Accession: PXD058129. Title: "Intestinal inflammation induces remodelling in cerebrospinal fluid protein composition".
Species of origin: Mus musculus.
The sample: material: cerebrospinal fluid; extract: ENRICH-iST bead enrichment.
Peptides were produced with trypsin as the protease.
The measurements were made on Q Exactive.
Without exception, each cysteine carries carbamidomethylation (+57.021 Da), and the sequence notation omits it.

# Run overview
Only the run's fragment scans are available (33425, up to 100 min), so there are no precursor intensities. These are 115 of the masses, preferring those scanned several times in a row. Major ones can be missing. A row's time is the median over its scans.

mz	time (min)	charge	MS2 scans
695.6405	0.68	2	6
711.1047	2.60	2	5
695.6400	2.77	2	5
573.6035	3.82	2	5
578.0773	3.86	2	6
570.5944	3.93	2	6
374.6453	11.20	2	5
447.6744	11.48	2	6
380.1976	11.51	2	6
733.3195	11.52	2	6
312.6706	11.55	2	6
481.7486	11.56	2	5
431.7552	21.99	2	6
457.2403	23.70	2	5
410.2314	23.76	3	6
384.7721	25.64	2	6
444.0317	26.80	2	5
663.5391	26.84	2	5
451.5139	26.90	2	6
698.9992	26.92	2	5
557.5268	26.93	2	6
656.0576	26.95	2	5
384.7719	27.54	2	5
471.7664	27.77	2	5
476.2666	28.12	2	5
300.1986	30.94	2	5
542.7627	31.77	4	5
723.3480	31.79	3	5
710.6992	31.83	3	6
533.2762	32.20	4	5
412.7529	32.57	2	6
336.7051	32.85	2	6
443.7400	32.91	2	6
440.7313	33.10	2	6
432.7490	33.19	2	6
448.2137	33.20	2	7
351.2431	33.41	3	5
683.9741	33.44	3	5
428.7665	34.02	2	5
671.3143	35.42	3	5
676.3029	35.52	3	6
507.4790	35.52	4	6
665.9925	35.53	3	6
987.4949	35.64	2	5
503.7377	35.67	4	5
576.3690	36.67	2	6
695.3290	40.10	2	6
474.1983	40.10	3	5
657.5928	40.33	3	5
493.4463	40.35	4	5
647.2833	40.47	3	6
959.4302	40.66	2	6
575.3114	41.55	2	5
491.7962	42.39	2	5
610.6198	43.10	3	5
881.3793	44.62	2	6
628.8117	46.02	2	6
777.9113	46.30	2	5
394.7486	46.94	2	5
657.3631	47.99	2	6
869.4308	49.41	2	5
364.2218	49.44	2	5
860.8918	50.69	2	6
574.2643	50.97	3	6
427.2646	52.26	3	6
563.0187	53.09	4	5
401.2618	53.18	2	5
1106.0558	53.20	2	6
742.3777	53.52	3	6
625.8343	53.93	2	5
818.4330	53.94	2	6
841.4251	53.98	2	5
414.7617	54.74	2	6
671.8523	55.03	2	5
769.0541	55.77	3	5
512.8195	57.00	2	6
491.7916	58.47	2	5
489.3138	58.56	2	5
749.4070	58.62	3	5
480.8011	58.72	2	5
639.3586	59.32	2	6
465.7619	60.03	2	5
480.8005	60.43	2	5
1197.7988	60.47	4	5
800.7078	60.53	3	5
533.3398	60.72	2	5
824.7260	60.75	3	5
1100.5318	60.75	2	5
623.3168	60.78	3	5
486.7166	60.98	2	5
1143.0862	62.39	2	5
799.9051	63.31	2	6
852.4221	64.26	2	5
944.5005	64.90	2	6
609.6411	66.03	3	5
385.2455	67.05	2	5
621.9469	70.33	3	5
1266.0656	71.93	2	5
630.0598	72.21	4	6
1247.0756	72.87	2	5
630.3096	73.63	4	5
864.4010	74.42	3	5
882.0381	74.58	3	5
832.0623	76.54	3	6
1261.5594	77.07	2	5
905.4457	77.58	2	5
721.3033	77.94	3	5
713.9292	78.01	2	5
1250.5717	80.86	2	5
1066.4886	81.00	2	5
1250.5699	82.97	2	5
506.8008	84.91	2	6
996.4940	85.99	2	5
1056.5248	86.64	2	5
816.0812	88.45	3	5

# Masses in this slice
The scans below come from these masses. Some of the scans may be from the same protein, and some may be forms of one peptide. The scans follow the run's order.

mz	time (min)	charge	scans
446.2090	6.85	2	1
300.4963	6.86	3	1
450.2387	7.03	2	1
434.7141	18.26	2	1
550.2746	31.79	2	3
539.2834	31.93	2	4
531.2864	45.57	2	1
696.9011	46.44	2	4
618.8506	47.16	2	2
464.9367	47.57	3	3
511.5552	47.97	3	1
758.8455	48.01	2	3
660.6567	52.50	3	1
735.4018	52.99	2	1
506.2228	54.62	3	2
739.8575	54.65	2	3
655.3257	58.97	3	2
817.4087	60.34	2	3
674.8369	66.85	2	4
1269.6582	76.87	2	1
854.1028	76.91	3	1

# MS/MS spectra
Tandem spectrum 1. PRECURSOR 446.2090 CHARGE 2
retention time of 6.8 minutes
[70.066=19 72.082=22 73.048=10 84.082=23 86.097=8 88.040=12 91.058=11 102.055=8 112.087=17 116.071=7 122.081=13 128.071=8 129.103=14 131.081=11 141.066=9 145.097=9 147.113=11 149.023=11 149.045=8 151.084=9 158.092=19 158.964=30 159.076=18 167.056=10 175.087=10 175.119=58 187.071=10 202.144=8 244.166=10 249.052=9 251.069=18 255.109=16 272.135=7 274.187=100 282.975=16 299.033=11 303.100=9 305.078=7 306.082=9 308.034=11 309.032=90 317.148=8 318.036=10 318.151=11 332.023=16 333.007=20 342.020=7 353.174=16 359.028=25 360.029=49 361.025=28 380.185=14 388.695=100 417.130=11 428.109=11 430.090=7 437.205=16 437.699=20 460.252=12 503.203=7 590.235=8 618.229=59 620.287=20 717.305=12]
Peptide: DRCGEVR, 95%
From: Autotaxin (Enpp2, Q9R1E6)
Fragment matches:
* 175.119 = y1
* 274.187 = y2
* 460.252 = y4
* 620.287 = y5
* 388.695 = y6++
* 272.135 = b2
* 618.229 = b5
* 717.305 = b6
* 158.092 = y1-NH3
* 380.185 = y6-NH3++
* 255.109 = b2-NH3
* 88.040 = a1
* 590.235 = a5
* 437.205 = parent-H2O++
* 437.699 = parent-NH3++
* 159.076 = int. GE-CO
* 187.071 = int. GE
* 503.203 = int. RCGE
* 72.082 = V immonium
* 102.055 = E immonium
* 112.087 = R-NH3 immonium

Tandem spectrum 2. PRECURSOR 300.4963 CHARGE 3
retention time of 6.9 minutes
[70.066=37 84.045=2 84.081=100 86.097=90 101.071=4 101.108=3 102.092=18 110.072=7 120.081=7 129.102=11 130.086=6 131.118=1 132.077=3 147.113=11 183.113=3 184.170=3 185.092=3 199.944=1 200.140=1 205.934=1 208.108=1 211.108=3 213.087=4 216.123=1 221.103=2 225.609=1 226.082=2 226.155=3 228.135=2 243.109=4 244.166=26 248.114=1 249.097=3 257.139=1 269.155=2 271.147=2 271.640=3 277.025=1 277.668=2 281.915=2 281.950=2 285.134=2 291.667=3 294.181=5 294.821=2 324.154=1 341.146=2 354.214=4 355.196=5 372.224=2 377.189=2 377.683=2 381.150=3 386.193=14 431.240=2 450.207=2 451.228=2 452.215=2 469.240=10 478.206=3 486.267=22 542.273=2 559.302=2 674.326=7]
Peptide: KPDQHFK, 99%
From: Autotaxin (Enpp2, Q9R1E6) (or a close relative)
Fragment matches:
* 147.113 = y1
* 294.181 = y2
* 431.240 = y3
* 216.123 = y3++
* 559.302 = y4
* 674.326 = y5
* 386.193 = y6++
* 226.155 = b2
* 469.240 = b4
* 377.189 = b6++
* 129.102 = y1-H2O
* 130.086 = y1-NH3
* 542.273 = y4-NH3
* 271.640 = y4-NH3++
* 377.683 = y6-NH3++
* 324.154 = b3-NH3
* 451.228 = b4-H2O
* 452.215 = b4-NH3
* 101.108 = a1
* 294.821 = parent-NH3+++
* 341.146 = int. PDQ
* 381.150 = int. DQH
* 478.206 = int. PDQH
* 70.066 = P immonium
* 84.045 = Q-NH3 immonium
* 84.081 = K-NH3 immonium
* 101.071 = Q immonium
* 110.072 = H immonium
* 120.081 = F immonium

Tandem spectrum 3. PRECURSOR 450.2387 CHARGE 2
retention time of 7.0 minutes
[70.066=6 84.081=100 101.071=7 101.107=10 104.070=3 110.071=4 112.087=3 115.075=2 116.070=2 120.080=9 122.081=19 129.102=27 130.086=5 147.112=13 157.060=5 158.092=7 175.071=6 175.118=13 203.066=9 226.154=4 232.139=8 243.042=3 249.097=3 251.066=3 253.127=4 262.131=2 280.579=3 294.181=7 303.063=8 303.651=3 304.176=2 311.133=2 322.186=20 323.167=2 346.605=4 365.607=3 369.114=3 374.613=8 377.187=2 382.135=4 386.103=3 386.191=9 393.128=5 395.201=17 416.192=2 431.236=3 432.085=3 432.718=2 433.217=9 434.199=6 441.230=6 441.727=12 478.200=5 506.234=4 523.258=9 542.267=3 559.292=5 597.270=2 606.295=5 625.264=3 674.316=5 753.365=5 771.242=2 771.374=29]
The same neutral mass as scan 2, in a different charge state and at about the same time. Recurring here: that scan's b2, b6++, y1, y2, y3, y4, y5 and y6++.
Peptide: KPDQHFK, 99%
From: Autotaxin (Enpp2, Q9R1E6) (or a close relative)
Fragment matches:
* 147.112 = y1
* 294.181 = y2
* 431.236 = y3
* 559.292 = y4
* 674.316 = y5
* 771.374 = y6
* 386.191 = y6++
* 226.154 = b2
* 606.295 = b5
* 303.651 = b5++
* 753.365 = b6
* 377.187 = b6++
* 129.102 = y1-H2O
* 130.086 = y1-NH3
* 542.267 = y4-NH3
* 323.167 = b3-H2O
* 101.107 = a1
* 441.230 = parent-H2O++
* 441.727 = parent-NH3++
* 478.200 = int. PDQH
* 70.066 = P immonium
* 84.081 = K-NH3 immonium
* 101.071 = Q immonium
* 110.071 = H immonium
* 120.080 = F immonium

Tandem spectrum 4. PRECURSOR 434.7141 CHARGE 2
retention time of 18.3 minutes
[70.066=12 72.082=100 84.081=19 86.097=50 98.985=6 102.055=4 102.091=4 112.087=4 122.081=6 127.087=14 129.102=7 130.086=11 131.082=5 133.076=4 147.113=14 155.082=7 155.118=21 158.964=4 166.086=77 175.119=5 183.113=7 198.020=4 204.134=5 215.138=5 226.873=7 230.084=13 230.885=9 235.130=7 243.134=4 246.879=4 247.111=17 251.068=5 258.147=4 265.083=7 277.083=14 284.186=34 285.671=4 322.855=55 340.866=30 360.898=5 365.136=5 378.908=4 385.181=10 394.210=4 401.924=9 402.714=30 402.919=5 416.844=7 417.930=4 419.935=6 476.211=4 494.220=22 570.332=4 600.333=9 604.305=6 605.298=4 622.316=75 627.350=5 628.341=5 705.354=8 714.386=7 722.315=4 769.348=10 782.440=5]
Peptide: VM[Oxidation]PNIEK with a sodium ion in place of a proton (+21.982 Da); the site is not settled, 90%
From: Autotaxin (Enpp2, Q9R1E6)
Fragment matches:
* 147.113 = y1
* 622.316 = y5
* 769.348 = y6
* 385.181 = y6++
* 247.111 = b2
* 722.315 = b6
* 129.102 = y1-H2O
* 130.086 = y1-NH3
* 604.305 = y5-H2O
* 705.354 = y6-CH4SO
* 183.113 = b2-CH4SO
* 394.210 = b4-CH4SO
* 402.714 = parent-CH4SO++
* 476.211 = int. PNIE[Cation:Na]
* 70.066 = P immonium
* 72.082 = V immonium
* 84.081 = K-NH3 immonium
* 86.097 = L/I immonium

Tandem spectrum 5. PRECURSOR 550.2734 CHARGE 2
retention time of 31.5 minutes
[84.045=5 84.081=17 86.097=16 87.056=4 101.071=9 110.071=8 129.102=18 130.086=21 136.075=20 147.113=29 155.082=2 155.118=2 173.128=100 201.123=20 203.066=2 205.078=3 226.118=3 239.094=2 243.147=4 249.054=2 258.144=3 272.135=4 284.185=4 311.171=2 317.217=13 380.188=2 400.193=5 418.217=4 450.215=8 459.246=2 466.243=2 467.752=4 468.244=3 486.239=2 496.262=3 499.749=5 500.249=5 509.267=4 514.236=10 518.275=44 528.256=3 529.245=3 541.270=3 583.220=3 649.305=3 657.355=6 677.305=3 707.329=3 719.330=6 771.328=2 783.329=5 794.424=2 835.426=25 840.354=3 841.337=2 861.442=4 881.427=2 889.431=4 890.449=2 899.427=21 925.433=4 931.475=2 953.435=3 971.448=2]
Peptide: TVGQLM[Oxidation]DGLK plus a sodium ion in place of a proton (+21.982 Da), site not determined, 90%
From: Autotaxin (Enpp2, Q9R1E6)
Fragment matches:
* 147.113 = y1
* 317.217 = y3
* 899.427 = y8
* 450.215 = y8++
* 499.749 = y9++
* 201.123 = b2
* 258.144 = b3
* 783.329 = b7
* 840.354 = b8
* 953.435 = b9
* 129.102 = y1-H2O
* 130.086 = y1-NH3
* 835.426 = y8-CH4SO
* 418.217 = y8-CH4SO++
* 467.752 = y9-CH4SO++
* 719.330 = b7-CH4SO
* 889.431 = b9-CH4SO
* 173.128 = a2
* 518.275 = parent-CH4SO++
* 541.270 = parent-H2O++
* 84.045 = Q-NH3 immonium
* 84.081 = K-NH3 immonium
* 86.097 = L/I immonium
* 101.071 = Q immonium
* 500.249 = y9++ isotope

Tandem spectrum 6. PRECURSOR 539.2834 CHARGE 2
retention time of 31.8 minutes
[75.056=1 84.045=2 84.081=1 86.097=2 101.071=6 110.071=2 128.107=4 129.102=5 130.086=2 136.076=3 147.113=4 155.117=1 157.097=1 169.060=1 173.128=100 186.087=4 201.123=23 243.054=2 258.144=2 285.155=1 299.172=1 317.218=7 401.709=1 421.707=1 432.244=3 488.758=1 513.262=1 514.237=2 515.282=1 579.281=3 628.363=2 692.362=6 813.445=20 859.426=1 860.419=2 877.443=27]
Relative to scan 5, this peptide measures about 21.98 Da lighter. Shared peaks include scan 5's b2, b3, y1 and y3. Shifted by that mass, divided by the ion's charge: scan 5's y8 to 877.443, y9++ to 488.758.
Peptide: TVGQLM[Oxidation]DGLK, 99%
From: Autotaxin (Enpp2, Q9R1E6)
Fragment matches:
* 147.113 = y1
* 317.218 = y3
* 432.244 = y4
* 579.281 = y5
* 692.362 = y6
* 877.443 = y8
* 488.758 = y9++
* 201.123 = b2
* 258.144 = b3
* 129.102 = y1-H2O
* 130.086 = y1-NH3
* 515.282 = y5-CH4SO
* 628.363 = y6-CH4SO
* 401.709 = y7-H2O++
* 813.445 = y8-CH4SO
* 859.426 = y8-H2O
* 860.419 = y8-NH3
* 173.128 = a2
* 157.097 = int. VG
* 186.087 = int. GQ
* 285.155 = int. VGQ
* 299.172 = int. GQL
* 84.045 = Q-NH3 immonium
* 84.081 = K-NH3 immonium
* 86.097 = L/I immonium
* 101.071 = Q immonium

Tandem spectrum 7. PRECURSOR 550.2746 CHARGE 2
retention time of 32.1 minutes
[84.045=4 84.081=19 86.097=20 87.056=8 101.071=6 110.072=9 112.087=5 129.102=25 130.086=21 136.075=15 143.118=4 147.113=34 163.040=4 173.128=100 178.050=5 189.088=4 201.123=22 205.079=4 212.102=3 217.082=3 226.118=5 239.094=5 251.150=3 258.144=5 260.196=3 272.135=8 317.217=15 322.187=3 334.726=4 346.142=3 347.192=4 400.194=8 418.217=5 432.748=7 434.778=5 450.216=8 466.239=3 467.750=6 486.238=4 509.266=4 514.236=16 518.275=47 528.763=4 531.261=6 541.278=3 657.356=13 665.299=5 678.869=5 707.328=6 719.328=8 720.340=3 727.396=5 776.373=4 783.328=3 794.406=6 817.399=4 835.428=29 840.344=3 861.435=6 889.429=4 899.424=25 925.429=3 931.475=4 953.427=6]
Same precursor as scan 5. Recurring here: scan 5's b3, b7, b8, b9, y1, y3, y8 and y8++.
Peptide: TVGQLM[Oxidation]DGLK + a sodium ion in place of a proton (+21.982 Da) (site open), 90%
From: Autotaxin (Enpp2, Q9R1E6)
Fragment matches:
* 147.113 = y1
* 260.196 = y2
* 317.217 = y3
* 899.424 = y8
* 450.216 = y8++
* 201.123 = b2
* 258.144 = b3
* 783.328 = b7
* 840.344 = b8
* 953.427 = b9
* 129.102 = y1-H2O
* 130.086 = y1-NH3
* 835.428 = y8-CH4SO
* 418.217 = y8-CH4SO++
* 719.328 = b7-CH4SO
* 173.128 = a2
* 518.275 = parent-CH4SO++
* 84.045 = Q-NH3 immonium
* 84.081 = K-NH3 immonium
* 86.097 = L/I immonium
* 101.071 = Q immonium

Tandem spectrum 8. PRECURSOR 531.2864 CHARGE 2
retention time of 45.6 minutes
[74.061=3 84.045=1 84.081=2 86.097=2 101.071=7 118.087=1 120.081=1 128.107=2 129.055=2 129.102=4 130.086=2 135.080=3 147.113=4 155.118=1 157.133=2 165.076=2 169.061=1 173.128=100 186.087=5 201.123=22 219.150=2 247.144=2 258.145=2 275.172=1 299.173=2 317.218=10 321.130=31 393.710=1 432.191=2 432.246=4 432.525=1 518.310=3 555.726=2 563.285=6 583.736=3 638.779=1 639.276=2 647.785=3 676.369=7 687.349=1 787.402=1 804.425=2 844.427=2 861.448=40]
Against scan 6, the neutral mass is about 15.99 Da lighter. Recurring here: scan 6's b2, b3, y1, y3 and y4. Shifted by that mass: scan 6's y5 to 563.285, y6 to 676.369, y8 to 861.448.
Peptide: TVGQLMDGLK, 99%
From: Autotaxin (Enpp2, Q9R1E6)
Fragment matches:
* 147.113 = y1
* 317.218 = y3
* 432.246 = y4
* 563.285 = y5
* 676.369 = y6
* 804.425 = y7
* 861.448 = y8
* 201.123 = b2
* 258.145 = b3
* 129.102 = y1-H2O
* 130.086 = y1-NH3
* 787.402 = y7-NH3
* 393.710 = y7-H2O++
* 844.427 = y8-NH3
* 74.061 = a1
* 173.128 = a2
* 186.087 = int. GQ
* 299.173 = int. GQL
* 84.045 = Q-NH3 immonium
* 84.081 = K-NH3 immonium
* 86.097 = L/I immonium
* 101.071 = Q immonium

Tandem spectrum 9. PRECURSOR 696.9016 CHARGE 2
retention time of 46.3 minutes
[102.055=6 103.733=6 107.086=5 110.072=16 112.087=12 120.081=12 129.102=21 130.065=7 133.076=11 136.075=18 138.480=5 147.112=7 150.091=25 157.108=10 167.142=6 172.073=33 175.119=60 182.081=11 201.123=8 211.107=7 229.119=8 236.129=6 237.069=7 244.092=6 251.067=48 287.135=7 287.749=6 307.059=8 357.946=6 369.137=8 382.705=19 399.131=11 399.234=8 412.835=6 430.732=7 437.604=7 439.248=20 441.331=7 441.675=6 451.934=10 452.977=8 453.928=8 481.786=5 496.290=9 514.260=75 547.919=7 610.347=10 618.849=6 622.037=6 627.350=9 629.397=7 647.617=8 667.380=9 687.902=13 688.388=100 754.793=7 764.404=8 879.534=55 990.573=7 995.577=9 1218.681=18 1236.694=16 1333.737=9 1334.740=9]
Peptide: RIEDLHLLVER, 99%
From: Autotaxin (Enpp2, Q9R1E6)
Fragment matches:
* 175.119 = y1
* 629.397 = y5
* 879.534 = y7
* 1236.694 = y10
* 618.849 = y10++
* 399.234 = b3
* 514.260 = b4
* 627.350 = b5
* 764.404 = b6
* 382.705 = b6++
* 439.248 = b7++
* 990.573 = b8
* 1218.681 = b10
* 157.108 = y1-H2O
* 287.135 = y2-NH3
* 430.732 = b7-NH3++
* 687.902 = parent-H2O++
* 688.388 = parent-NH3++
* 201.123 = int. DL-CO
* 229.119 = int. DL
* 102.055 = E immonium
* 110.072 = H immonium
* 112.087 = R-NH3 immonium

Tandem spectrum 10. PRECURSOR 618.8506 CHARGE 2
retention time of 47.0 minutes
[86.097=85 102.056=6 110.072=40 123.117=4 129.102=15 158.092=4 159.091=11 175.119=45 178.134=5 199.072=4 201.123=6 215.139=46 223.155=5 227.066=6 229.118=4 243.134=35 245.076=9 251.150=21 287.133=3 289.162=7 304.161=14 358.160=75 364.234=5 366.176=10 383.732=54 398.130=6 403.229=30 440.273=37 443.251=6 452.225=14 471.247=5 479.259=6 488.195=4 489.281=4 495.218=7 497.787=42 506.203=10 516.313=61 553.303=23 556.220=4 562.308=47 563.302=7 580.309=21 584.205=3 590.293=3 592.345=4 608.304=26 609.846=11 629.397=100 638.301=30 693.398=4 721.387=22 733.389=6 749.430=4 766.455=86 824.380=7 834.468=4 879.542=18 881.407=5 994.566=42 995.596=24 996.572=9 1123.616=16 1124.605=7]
Against scan 9, this peptide measures about 156.10 Da lighter. Shared peaks include scan 9's y1, y5 and y7. Moved by the same mass: scan 9's b3 to 243.134 (b2 here), b4 to 358.160 (b3 here), b5 to 471.247 (b4 here), b6 to 608.304 (b5 here), b8 to 834.468 (b7 here).
Peptide: IEDLHLLVER, 99%
From: Autotaxin (Enpp2, Q9R1E6)
Fragment matches:
* 175.119 = y1
* 304.161 = y2
* 403.229 = y3
* 516.313 = y4
* 629.397 = y5
* 766.455 = y6
* 383.732 = y6++
* 879.542 = y7
* 440.273 = y7++
* 994.566 = y8
* 497.787 = y8++
* 1123.616 = y9
* 562.308 = y9++
* 243.134 = b2
* 358.160 = b3
* 471.247 = b4
* 608.304 = b5
* 721.387 = b6
* 834.468 = b7
* 158.092 = y1-NH3
* 287.133 = y2-NH3
* 749.430 = y6-NH3
* 553.303 = y9-H2O++
* 590.293 = b5-H2O
* 215.139 = a2
* 443.251 = a4
* 580.309 = a5
* 609.846 = parent-H2O++
* 201.123 = int. DL-CO
* 223.155 = int. LH-CO
* 227.066 = int. ED-H2O
* 229.118 = int. DL
* 245.076 = int. ED
* 251.150 = int. LH
* 364.234 = int. LHL
* 366.176 = int. DLH
* 479.259 = int. DLHL
* 495.218 = int. EDLH
* 86.097 = L/I immonium
* 102.056 = E immonium
* 110.072 = H immonium

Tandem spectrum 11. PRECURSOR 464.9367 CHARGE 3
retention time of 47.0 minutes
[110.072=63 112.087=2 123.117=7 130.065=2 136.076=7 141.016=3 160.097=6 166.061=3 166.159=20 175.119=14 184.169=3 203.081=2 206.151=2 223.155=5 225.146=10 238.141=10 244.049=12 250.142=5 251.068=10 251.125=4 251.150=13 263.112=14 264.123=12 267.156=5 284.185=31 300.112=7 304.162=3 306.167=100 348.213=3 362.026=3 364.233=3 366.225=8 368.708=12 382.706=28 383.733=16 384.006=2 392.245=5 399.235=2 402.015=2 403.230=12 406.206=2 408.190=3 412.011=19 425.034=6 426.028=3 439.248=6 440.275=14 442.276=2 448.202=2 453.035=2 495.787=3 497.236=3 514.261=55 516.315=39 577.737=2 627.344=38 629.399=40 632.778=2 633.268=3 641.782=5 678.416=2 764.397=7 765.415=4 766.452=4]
The same neutral mass as scan 9, in a different charge state. Recurring here: that scan's b3, b4, b5, b6, b6++, b7++, y1 and y5.
Peptide: RIEDLHLLVER, 99%
From: Autotaxin (Enpp2, Q9R1E6)
Fragment matches:
* 175.119 = y1
* 304.162 = y2
* 403.230 = y3
* 516.315 = y4
* 629.399 = y5
* 766.452 = y6
* 383.733 = y6++
* 440.275 = y7++
* 399.235 = b3
* 514.261 = b4
* 627.344 = b5
* 764.397 = b6
* 382.706 = b6++
* 439.248 = b7++
* 495.787 = b8++
* 497.236 = b4-NH3
* 223.155 = int. LH-CO
* 251.150 = int. LH
* 364.233 = int. LHL
* 110.072 = H immonium
* 112.087 = R-NH3 immonium

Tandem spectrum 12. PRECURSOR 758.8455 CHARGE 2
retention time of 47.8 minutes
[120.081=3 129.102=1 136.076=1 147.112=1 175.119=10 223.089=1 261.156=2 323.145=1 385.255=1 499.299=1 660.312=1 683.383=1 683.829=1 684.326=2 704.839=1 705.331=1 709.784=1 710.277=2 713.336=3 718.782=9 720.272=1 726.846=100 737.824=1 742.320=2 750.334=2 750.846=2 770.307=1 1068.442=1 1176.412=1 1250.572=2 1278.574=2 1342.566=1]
Peptide: YGPFGPEM[Oxidation]TNPLR with a sodium ion in place of a proton (+21.982 Da) (unlocalised), 40%
From: Autotaxin (Enpp2, Q9R1E6), if the peptide is right
Fragment matches:
* 175.119 = y1
* 385.255 = y3
* 499.299 = y4
* 770.307 = b7
* 1342.566 = b12
* 683.383 = y6-CH4SO
* 1068.442 = b10-CH4SO
* 1278.574 = b12-CH4SO
* 742.320 = a7
* 726.846 = parent-CH4SO++
* 750.334 = parent-NH3++
* 120.081 = F immonium
* 136.076 = Y immonium

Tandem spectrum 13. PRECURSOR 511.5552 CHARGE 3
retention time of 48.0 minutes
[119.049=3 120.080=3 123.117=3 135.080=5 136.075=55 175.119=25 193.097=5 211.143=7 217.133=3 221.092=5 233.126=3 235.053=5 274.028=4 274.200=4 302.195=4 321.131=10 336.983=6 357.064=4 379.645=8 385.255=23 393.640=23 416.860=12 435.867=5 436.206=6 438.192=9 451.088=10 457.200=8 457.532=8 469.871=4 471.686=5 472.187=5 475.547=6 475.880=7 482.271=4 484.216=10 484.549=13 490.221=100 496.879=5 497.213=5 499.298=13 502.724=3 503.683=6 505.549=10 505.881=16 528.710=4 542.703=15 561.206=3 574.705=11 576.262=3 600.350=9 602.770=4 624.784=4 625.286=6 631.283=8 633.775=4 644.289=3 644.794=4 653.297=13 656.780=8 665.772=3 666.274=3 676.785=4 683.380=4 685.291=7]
Peptide: YGPFGPEM[Oxidation]TNPLR with a calcium ion in place of two protons (+37.947 Da) (unlocalised), 90%
From: Autotaxin (Enpp2, Q9R1E6)
Fragment matches:
* 175.119 = y1
* 385.255 = y3
* 499.298 = y4
* 600.350 = y5
* 656.780 = y11++
* 438.192 = y11+++
* 685.291 = y12++
* 457.200 = y12+++
* 221.092 = b2
* 482.271 = y4-NH3
* 683.380 = y6-CH4SO
* 497.213 = y8-H2O++
* 624.784 = y11-CH4SO++
* 653.297 = y12-CH4SO++
* 676.785 = y12-NH3++
* 193.097 = a2
* 490.221 = parent-CH4SO+++
* 505.549 = parent-H2O+++
* 505.881 = parent-NH3+++
* 120.080 = F immonium
* 136.075 = Y immonium
* 457.532 = y12+++ isotope
* 625.286 = y11-CH4SO++ isotope

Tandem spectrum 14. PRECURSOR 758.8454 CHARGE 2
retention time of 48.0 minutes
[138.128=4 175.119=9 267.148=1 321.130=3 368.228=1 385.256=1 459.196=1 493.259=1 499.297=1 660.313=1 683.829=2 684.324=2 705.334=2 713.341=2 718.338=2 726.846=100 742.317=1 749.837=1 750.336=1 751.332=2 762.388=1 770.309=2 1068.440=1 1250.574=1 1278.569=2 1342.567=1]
Peptide: YGPFGPEM[Oxidation]TNPLR and a sodium ion in place of a proton (+21.982 Da), position not fixed by the fragments, 40%
From: Autotaxin (Enpp2, Q9R1E6), if the peptide is right
Fragment matches:
* 175.119 = y1
* 385.256 = y3
* 499.297 = y4
* 770.309 = b7
* 1342.567 = b12
* 368.228 = y3-NH3
* 1278.569 = y11-H2O
* 1068.440 = b10-CH4SO
* 742.317 = a7
* 726.846 = parent-CH4SO++
* 749.837 = parent-H2O++
* 750.336 = parent-NH3++

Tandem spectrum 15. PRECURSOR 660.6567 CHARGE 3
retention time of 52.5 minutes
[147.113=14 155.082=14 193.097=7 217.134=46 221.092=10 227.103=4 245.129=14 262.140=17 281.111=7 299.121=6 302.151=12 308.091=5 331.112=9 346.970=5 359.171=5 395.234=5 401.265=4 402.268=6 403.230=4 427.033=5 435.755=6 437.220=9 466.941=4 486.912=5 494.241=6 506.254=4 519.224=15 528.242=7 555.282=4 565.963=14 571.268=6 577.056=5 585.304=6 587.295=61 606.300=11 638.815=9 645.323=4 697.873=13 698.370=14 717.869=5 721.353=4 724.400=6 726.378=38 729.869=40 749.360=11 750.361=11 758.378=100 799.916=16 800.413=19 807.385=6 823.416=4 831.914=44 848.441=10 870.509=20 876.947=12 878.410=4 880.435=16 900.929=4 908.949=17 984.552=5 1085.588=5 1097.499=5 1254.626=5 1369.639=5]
Relative to scan 13, this peptide measures about 447.30 Da heavier. Recurring here: that scan's b2. Shifted by that mass, divided by the ion's charge: that scan's y11++ to 880.435 (y15++ here), y11+++ to 587.295 (y15+++ here), y12++ to 908.949 (y16++ here), y12+++ to 606.300 (y16+++ here).
Peptide: YGPFGPEM[Oxidation]TNPLREIDK, 99%
From: Autotaxin (Enpp2, Q9R1E6)
Fragment matches:
* 147.113 = y1
* 262.140 = y2
* 870.509 = y7
* 435.755 = y7++
* 984.552 = y8
* 1085.588 = y9
* 729.869 = y12++
* 758.378 = y13++
* 831.914 = y14++
* 880.435 = y15++
* 587.295 = y15+++
* 908.949 = y16++
* 606.300 = y16+++
* 221.092 = b2
* 697.873 = y12-CH4SO++
* 721.353 = y12-NH3++
* 726.378 = y13-CH4SO++
* 799.916 = y14-CH4SO++
* 848.441 = y15-CH4SO++
* 876.947 = y16-CH4SO++
* 193.097 = a2
* 302.151 = int. GPF
* 359.171 = int. GPFG
* 528.242 = int. PFGPE
* 724.400 = int. PLREID
* 698.370 = y12-CH4SO++ isotope
* 800.413 = y14-CH4SO++ isotope

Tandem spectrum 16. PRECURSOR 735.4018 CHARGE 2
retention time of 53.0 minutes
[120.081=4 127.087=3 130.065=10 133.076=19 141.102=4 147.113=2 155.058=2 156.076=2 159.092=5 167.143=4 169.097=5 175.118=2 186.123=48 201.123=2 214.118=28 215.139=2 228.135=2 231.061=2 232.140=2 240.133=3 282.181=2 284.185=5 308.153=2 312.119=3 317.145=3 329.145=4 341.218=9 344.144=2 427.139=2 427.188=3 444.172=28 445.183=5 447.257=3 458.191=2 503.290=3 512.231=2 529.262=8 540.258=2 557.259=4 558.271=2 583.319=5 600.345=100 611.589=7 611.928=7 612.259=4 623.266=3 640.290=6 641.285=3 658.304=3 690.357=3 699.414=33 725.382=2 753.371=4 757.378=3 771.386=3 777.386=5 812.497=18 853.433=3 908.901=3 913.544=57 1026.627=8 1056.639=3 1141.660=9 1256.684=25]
Peptide: NVDDITLVPGTLGR, 99%
From: Autotaxin (Enpp2, Q9R1E6)
Fragment matches:
* 175.118 = y1
* 232.140 = y2
* 503.290 = y5
* 600.345 = y6
* 699.414 = y7
* 812.497 = y8
* 913.544 = y9
* 1026.627 = y10
* 1141.660 = y11
* 1256.684 = y12
* 214.118 = b2
* 329.145 = b3
* 444.172 = b4
* 557.259 = b5
* 658.304 = b6
* 771.386 = b7
* 583.319 = y6-NH3
* 312.119 = b3-NH3
* 640.290 = b6-H2O
* 753.371 = b7-H2O
* 853.433 = b8-NH3
* 186.123 = a2
* 529.262 = a5
* 215.139 = int. IT
* 231.061 = int. DD
* 344.144 = int. DDI

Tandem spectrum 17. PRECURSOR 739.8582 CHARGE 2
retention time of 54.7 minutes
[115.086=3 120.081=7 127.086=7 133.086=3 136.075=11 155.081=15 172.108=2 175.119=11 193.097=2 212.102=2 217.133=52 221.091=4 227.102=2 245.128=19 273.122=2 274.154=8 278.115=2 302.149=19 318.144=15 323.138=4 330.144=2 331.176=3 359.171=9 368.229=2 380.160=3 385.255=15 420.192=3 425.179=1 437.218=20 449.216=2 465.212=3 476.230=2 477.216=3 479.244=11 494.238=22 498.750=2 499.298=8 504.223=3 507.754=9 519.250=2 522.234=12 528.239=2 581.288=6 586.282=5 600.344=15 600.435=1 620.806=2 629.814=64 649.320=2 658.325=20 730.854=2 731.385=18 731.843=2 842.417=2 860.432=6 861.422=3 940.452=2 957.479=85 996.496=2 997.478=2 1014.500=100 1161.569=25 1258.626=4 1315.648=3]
Compared with scan 13, the neutral mass is about 53.94 Da lighter. Shared peaks include that scan's b2, y1, y3, y4 and y5. Moved by the same mass, divided by the ion's charge: scan 13's y11++ to 629.814, y12++ to 658.325.
Peptide: YGPFGPEMTNPLR, 99%
From: Autotaxin (Enpp2, Q9R1E6)
Fragment matches:
* 175.119 = y1
* 385.255 = y3
* 499.298 = y4
* 600.344 = y5
* 731.385 = y6
* 860.432 = y7
* 957.479 = y8
* 479.244 = y8++
* 1014.500 = y9
* 507.754 = y9++
* 1161.569 = y10
* 581.288 = y10++
* 1258.626 = y11
* 629.814 = y11++
* 1315.648 = y12
* 658.325 = y12++
* 221.091 = b2
* 318.144 = b3
* 465.212 = b4
* 522.234 = b5
* 368.229 = y3-NH3
* 842.417 = y7-H2O
* 940.452 = y8-NH3
* 996.496 = y9-H2O
* 997.478 = y9-NH3
* 498.750 = y9-H2O++
* 620.806 = y11-H2O++
* 649.320 = y12-H2O++
* 504.223 = b5-H2O
* 193.097 = a2
* 437.218 = a4
* 494.238 = a5
* 730.854 = parent-H2O++
* 127.086 = int. GP-CO
* 155.081 = int. GP
* 212.102 = int. NP
* 217.133 = int. PF-CO
* 227.102 = int. PE
* 245.128 = int. PF
* 302.149 = int. GPF
* 359.171 = int. GPFG
* 120.081 = F immonium
* 136.075 = Y immonium

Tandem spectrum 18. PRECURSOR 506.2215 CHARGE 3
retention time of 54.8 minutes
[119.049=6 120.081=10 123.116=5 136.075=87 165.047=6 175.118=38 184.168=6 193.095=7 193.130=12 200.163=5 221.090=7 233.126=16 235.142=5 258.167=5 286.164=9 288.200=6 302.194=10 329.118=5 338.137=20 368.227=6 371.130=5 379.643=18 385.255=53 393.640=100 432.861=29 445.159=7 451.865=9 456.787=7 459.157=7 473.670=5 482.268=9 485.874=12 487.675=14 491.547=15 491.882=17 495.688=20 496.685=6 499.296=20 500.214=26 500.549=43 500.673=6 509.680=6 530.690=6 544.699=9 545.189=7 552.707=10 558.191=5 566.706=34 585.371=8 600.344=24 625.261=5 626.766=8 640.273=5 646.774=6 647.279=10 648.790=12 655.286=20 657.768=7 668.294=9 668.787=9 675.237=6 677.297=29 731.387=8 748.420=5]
Against scan 13, this peptide measures about 16.00 Da lighter. Shared peaks include scan 13's b2, y1, y3, y4 and y5. Moved by the same mass, divided by the ion's charge: scan 13's y11++ to 648.790, y11+++ to 432.861, y12++ to 677.297, y12+++ to 451.865.
Peptide: YGPFGPEMTNPLR + a calcium ion in place of two protons (+37.947 Da) (site open), 90%
From: Autotaxin (Enpp2, Q9R1E6)
Fragment matches:
* 175.118 = y1
* 288.200 = y2
* 385.255 = y3
* 193.130 = y3++
* 499.296 = y4
* 600.344 = y5
* 731.387 = y6
* 648.790 = y11++
* 432.861 = y11+++
* 677.297 = y12++
* 451.865 = y12+++
* 221.090 = b2
* 368.227 = y3-NH3
* 482.268 = y4-NH3
* 640.273 = y11-NH3++
* 668.294 = y12-H2O++
* 668.787 = y12-NH3++
* 193.095 = a2
* 500.214 = parent-H2O+++
* 500.549 = parent-NH3+++
* 120.081 = F immonium
* 136.075 = Y immonium

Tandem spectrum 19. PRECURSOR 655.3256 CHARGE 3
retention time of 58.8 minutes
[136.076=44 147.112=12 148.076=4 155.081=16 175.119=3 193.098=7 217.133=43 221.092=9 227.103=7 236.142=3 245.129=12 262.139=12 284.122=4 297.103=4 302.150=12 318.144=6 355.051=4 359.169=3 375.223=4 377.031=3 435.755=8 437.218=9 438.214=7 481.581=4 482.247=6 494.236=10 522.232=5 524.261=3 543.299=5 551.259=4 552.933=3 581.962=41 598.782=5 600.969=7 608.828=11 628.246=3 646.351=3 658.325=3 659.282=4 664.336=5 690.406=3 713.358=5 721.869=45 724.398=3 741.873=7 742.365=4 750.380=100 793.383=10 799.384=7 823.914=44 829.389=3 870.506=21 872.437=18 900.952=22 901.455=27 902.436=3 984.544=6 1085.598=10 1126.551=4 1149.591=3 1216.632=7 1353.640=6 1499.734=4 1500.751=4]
Against scan 15, this peptide measures about 15.99 Da lighter. Shared peaks include that scan's b2, y1, y2, y7, y7++, y8 and y9. Shifted by that mass, divided by the ion's charge: scan 15's y12++ to 721.869, y13++ to 750.380, y14++ to 823.914, y15++ to 872.437, y15+++ to 581.962.
Peptide: YGPFGPEMTNPLREIDK, 99%
From: Autotaxin (Enpp2, Q9R1E6)
Fragment matches:
* 147.112 = y1
* 262.139 = y2
* 375.223 = y3
* 870.506 = y7
* 435.755 = y7++
* 984.544 = y8
* 1085.598 = y9
* 543.299 = y9++
* 1216.632 = y10
* 608.828 = y10++
* 721.869 = y12++
* 1499.734 = y13
* 750.380 = y13++
* 823.914 = y14++
* 872.437 = y15++
* 581.962 = y15+++
* 900.952 = y16++
* 600.969 = y16+++
* 221.092 = b2
* 318.144 = b3
* 522.232 = b5
* 664.336 = y11-H2O++
* 713.358 = y12-NH3++
* 741.873 = y13-NH3++
* 193.098 = a2
* 494.236 = a5
* 155.081 = int. GP
* 217.133 = int. PF-CO
* 227.103 = int. PE
* 245.129 = int. PF
* 284.122 = int. GPE
* 302.150 = int. GPF
* 359.169 = int. GPFG
* 659.282 = int. PFGPEM
* 724.398 = int. PLREID
* 136.076 = Y immonium
* 901.455 = y16++ isotope

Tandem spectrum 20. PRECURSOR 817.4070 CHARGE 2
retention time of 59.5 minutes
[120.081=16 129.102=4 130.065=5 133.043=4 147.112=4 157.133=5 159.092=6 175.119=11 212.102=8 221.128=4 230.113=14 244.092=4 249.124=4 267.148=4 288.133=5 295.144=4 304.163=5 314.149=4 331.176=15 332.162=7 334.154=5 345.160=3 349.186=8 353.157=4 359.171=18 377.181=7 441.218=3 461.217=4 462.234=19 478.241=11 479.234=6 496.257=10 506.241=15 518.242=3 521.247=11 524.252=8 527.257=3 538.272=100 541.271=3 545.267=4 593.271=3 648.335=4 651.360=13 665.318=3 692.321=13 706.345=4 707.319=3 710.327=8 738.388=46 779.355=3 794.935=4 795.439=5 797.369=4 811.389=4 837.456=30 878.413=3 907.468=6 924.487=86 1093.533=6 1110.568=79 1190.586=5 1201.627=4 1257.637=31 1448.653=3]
Peptide: AGTFFWSVSIPHER, 99%
From: Autotaxin (Enpp2, Q9R1E6)
Fragment matches:
* 175.119 = y1
* 304.163 = y2
* 441.218 = y3
* 538.272 = y4
* 651.360 = y5
* 738.388 = y6
* 837.456 = y7
* 924.487 = y8
* 1110.568 = y9
* 1257.637 = y10
* 230.113 = b3
* 377.181 = b4
* 524.252 = b5
* 710.327 = b6
* 797.369 = b7
* 521.247 = y4-NH3
* 907.468 = y8-NH3
* 1093.533 = y9-NH3
* 212.102 = b3-H2O
* 359.171 = b4-H2O
* 506.241 = b5-H2O
* 692.321 = b6-H2O
* 779.355 = b7-H2O
* 878.413 = b8-H2O
* 349.186 = a4
* 496.257 = a5
* 221.128 = int. TF-CO
* 249.124 = int. TF
* 267.148 = int. FF-CO
* 295.144 = int. FF
* 334.154 = int. FW
* 120.081 = F immonium
* 159.092 = W immonium

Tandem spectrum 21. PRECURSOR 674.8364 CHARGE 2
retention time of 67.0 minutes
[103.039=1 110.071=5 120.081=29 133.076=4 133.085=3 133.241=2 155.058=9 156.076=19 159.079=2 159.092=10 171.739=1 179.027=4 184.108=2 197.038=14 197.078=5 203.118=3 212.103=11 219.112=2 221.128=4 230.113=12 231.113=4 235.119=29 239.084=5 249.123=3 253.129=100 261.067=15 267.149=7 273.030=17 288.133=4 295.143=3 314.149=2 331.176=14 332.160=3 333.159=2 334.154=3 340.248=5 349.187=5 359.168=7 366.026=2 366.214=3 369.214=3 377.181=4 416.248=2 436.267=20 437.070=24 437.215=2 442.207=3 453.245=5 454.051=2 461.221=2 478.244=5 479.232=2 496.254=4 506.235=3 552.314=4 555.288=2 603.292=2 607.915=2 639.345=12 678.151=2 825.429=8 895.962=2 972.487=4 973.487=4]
Relative to scan 20, the neutral mass is about 285.14 Da lighter. The peaks in common include scan 20's b3 and b4. Shifted by that mass: that scan's y3 to 156.076 (y1 here), y4 to 253.129 (y2 here), y5 to 366.214 (y3 here), y6 to 453.245 (y4 here), y7 to 552.314 (y5 here).
Peptide: AGTFFWSVSIPH, 99%
From: Autotaxin (Enpp2, Q9R1E6)
Fragment matches:
* 156.076 = y1
* 253.129 = y2
* 366.214 = y3
* 453.245 = y4
* 552.314 = y5
* 639.345 = y6
* 825.429 = y7
* 972.487 = y8
* 230.113 = b3
* 377.181 = b4
* 235.119 = y2-H2O
* 212.103 = b3-H2O
* 359.168 = b4-H2O
* 506.235 = b5-H2O
* 349.187 = a4
* 221.128 = int. TF-CO
* 231.113 = int. TF-H2O
* 249.123 = int. TF
* 267.149 = int. FF-CO
* 295.143 = int. FF
* 334.154 = int. FW
* 110.071 = H immonium
* 120.081 = F immonium
* 159.092 = W immonium
* 973.487 = y8 isotope

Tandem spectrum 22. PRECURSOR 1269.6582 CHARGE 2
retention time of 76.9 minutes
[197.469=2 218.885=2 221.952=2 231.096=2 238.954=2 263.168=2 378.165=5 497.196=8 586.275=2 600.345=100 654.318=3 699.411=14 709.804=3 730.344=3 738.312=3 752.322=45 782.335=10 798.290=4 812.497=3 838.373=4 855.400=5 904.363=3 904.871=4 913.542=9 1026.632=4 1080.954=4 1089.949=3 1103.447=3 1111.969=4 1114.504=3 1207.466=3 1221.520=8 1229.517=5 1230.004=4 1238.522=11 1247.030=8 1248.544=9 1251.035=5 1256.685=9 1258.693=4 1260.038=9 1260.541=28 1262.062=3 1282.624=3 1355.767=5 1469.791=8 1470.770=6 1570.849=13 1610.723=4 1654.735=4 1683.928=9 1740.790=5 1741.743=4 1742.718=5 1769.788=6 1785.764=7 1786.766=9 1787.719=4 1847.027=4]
Relative to scan 16, the neutral mass is about 1068.51 Da heavier. The peaks in common include scan 16's y6, y7, y8, y9, y10 and y12. Moved by the same mass: scan 16's b2 to 1282.624 (b11 here).
Peptide: TEFLSNYLTNVDDITLVPGTLGR, 99%
From: Autotaxin (Enpp2, Q9R1E6)
Fragment matches:
* 600.345 = y6
* 699.411 = y7
* 812.497 = y8
* 913.542 = y9
* 1026.632 = y10
* 1256.685 = y12
* 1355.767 = y13
* 1469.791 = y14
* 1570.849 = y15
* 1683.928 = y16
* 231.096 = b2
* 378.165 = b3
* 855.400 = b7
* 1282.624 = b11
* 838.373 = b7-NH3

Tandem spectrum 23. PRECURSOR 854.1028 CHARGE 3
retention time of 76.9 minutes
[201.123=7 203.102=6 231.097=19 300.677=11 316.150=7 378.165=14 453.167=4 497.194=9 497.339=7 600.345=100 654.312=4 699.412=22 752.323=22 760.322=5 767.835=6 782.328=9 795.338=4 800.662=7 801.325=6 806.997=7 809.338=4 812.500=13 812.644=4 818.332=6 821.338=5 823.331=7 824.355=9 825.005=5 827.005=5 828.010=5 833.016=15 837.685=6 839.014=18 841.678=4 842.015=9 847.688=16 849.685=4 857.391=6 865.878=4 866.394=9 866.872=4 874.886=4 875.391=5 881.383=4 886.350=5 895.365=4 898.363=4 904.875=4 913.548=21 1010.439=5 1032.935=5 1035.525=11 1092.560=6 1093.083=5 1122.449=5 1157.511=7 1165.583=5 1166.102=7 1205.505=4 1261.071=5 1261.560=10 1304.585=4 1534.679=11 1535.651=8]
Peptide: TEFLSNYLTNVDDITLVPGTLGR with a sodium ion in place of a proton (+21.982 Da) (unlocalised), 40%
From: Autotaxin (Enpp2, Q9R1E6), if the peptide is right
Fragment matches:
* 600.345 = y6
* 300.677 = y6++
* 699.412 = y7
* 812.500 = y8
* 913.548 = y9
* 1035.525 = y19++
* 231.097 = b2
* 378.165 = b3
* 1534.679 = b13
* 203.102 = a2

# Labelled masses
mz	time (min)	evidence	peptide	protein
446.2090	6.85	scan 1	DRCGEVR	Enpp2
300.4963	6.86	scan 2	KPDQHFK	Enpp2 (or a close relative)
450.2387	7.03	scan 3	KPDQHFK	Enpp2 (or a close relative)
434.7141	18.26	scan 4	VM[Oxidation]PNIEK with a sodium ion in place of a proton (+21.982 Da) (unlocalised)	Enpp2
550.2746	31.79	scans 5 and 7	TVGQLM[Oxidation]DGLK and a sodium ion in place of a proton (+21.982 Da), position not fixed by the fragments	Enpp2
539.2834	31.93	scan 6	TVGQLM[Oxidation]DGLK	Enpp2
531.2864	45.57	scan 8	TVGQLMDGLK	Enpp2
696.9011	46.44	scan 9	RIEDLHLLVER	Enpp2
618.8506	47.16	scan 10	IEDLHLLVER	Enpp2
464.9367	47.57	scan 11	RIEDLHLLVER	Enpp2
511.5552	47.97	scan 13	YGPFGPEM[Oxidation]TNPLR plus a calcium ion in place of two protons (+37.947 Da), site not determined	Enpp2
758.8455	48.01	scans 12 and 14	YGPFGPEM[Oxidation]TNPLR with a sodium ion in place of a proton (+21.982 Da) (unlocalised) (only a guess)	Enpp2, if the peptide is right
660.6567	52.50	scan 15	YGPFGPEM[Oxidation]TNPLREIDK	Enpp2
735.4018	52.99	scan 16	NVDDITLVPGTLGR	Enpp2
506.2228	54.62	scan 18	YGPFGPEMTNPLR plus a calcium ion in place of two protons (+37.947 Da), site not determined	Enpp2
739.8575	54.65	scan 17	YGPFGPEMTNPLR	Enpp2
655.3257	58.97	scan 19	YGPFGPEMTNPLREIDK	Enpp2
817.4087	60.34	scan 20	AGTFFWSVSIPHER	Enpp2
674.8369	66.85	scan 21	AGTFFWSVSIPH	Enpp2
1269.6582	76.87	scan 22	TEFLSNYLTNVDDITLVPGTLGR	Enpp2
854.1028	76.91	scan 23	TEFLSNYLTNVDDITLVPGTLGR with a sodium ion in place of a proton (+21.982 Da) (unlocalised) (only a guess)	Enpp2, if the peptide is right

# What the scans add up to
- Scans 1, 2, 3, 4, 5, 6, 7, 8, 9, 10, 11, 13, 15, 16, 17, 18, 19, 20, 21 and 22: 12 peptides of Autotaxin (Enpp2, Q9R1E6). These scans cover residues 105-111, 184-190, 270-283, 317-343, 369-391, 415-421 and 439-449 of its 862 residues. 1 of the peptides could also come from a close relative. Scans 12, 14 and 23 may belong here too.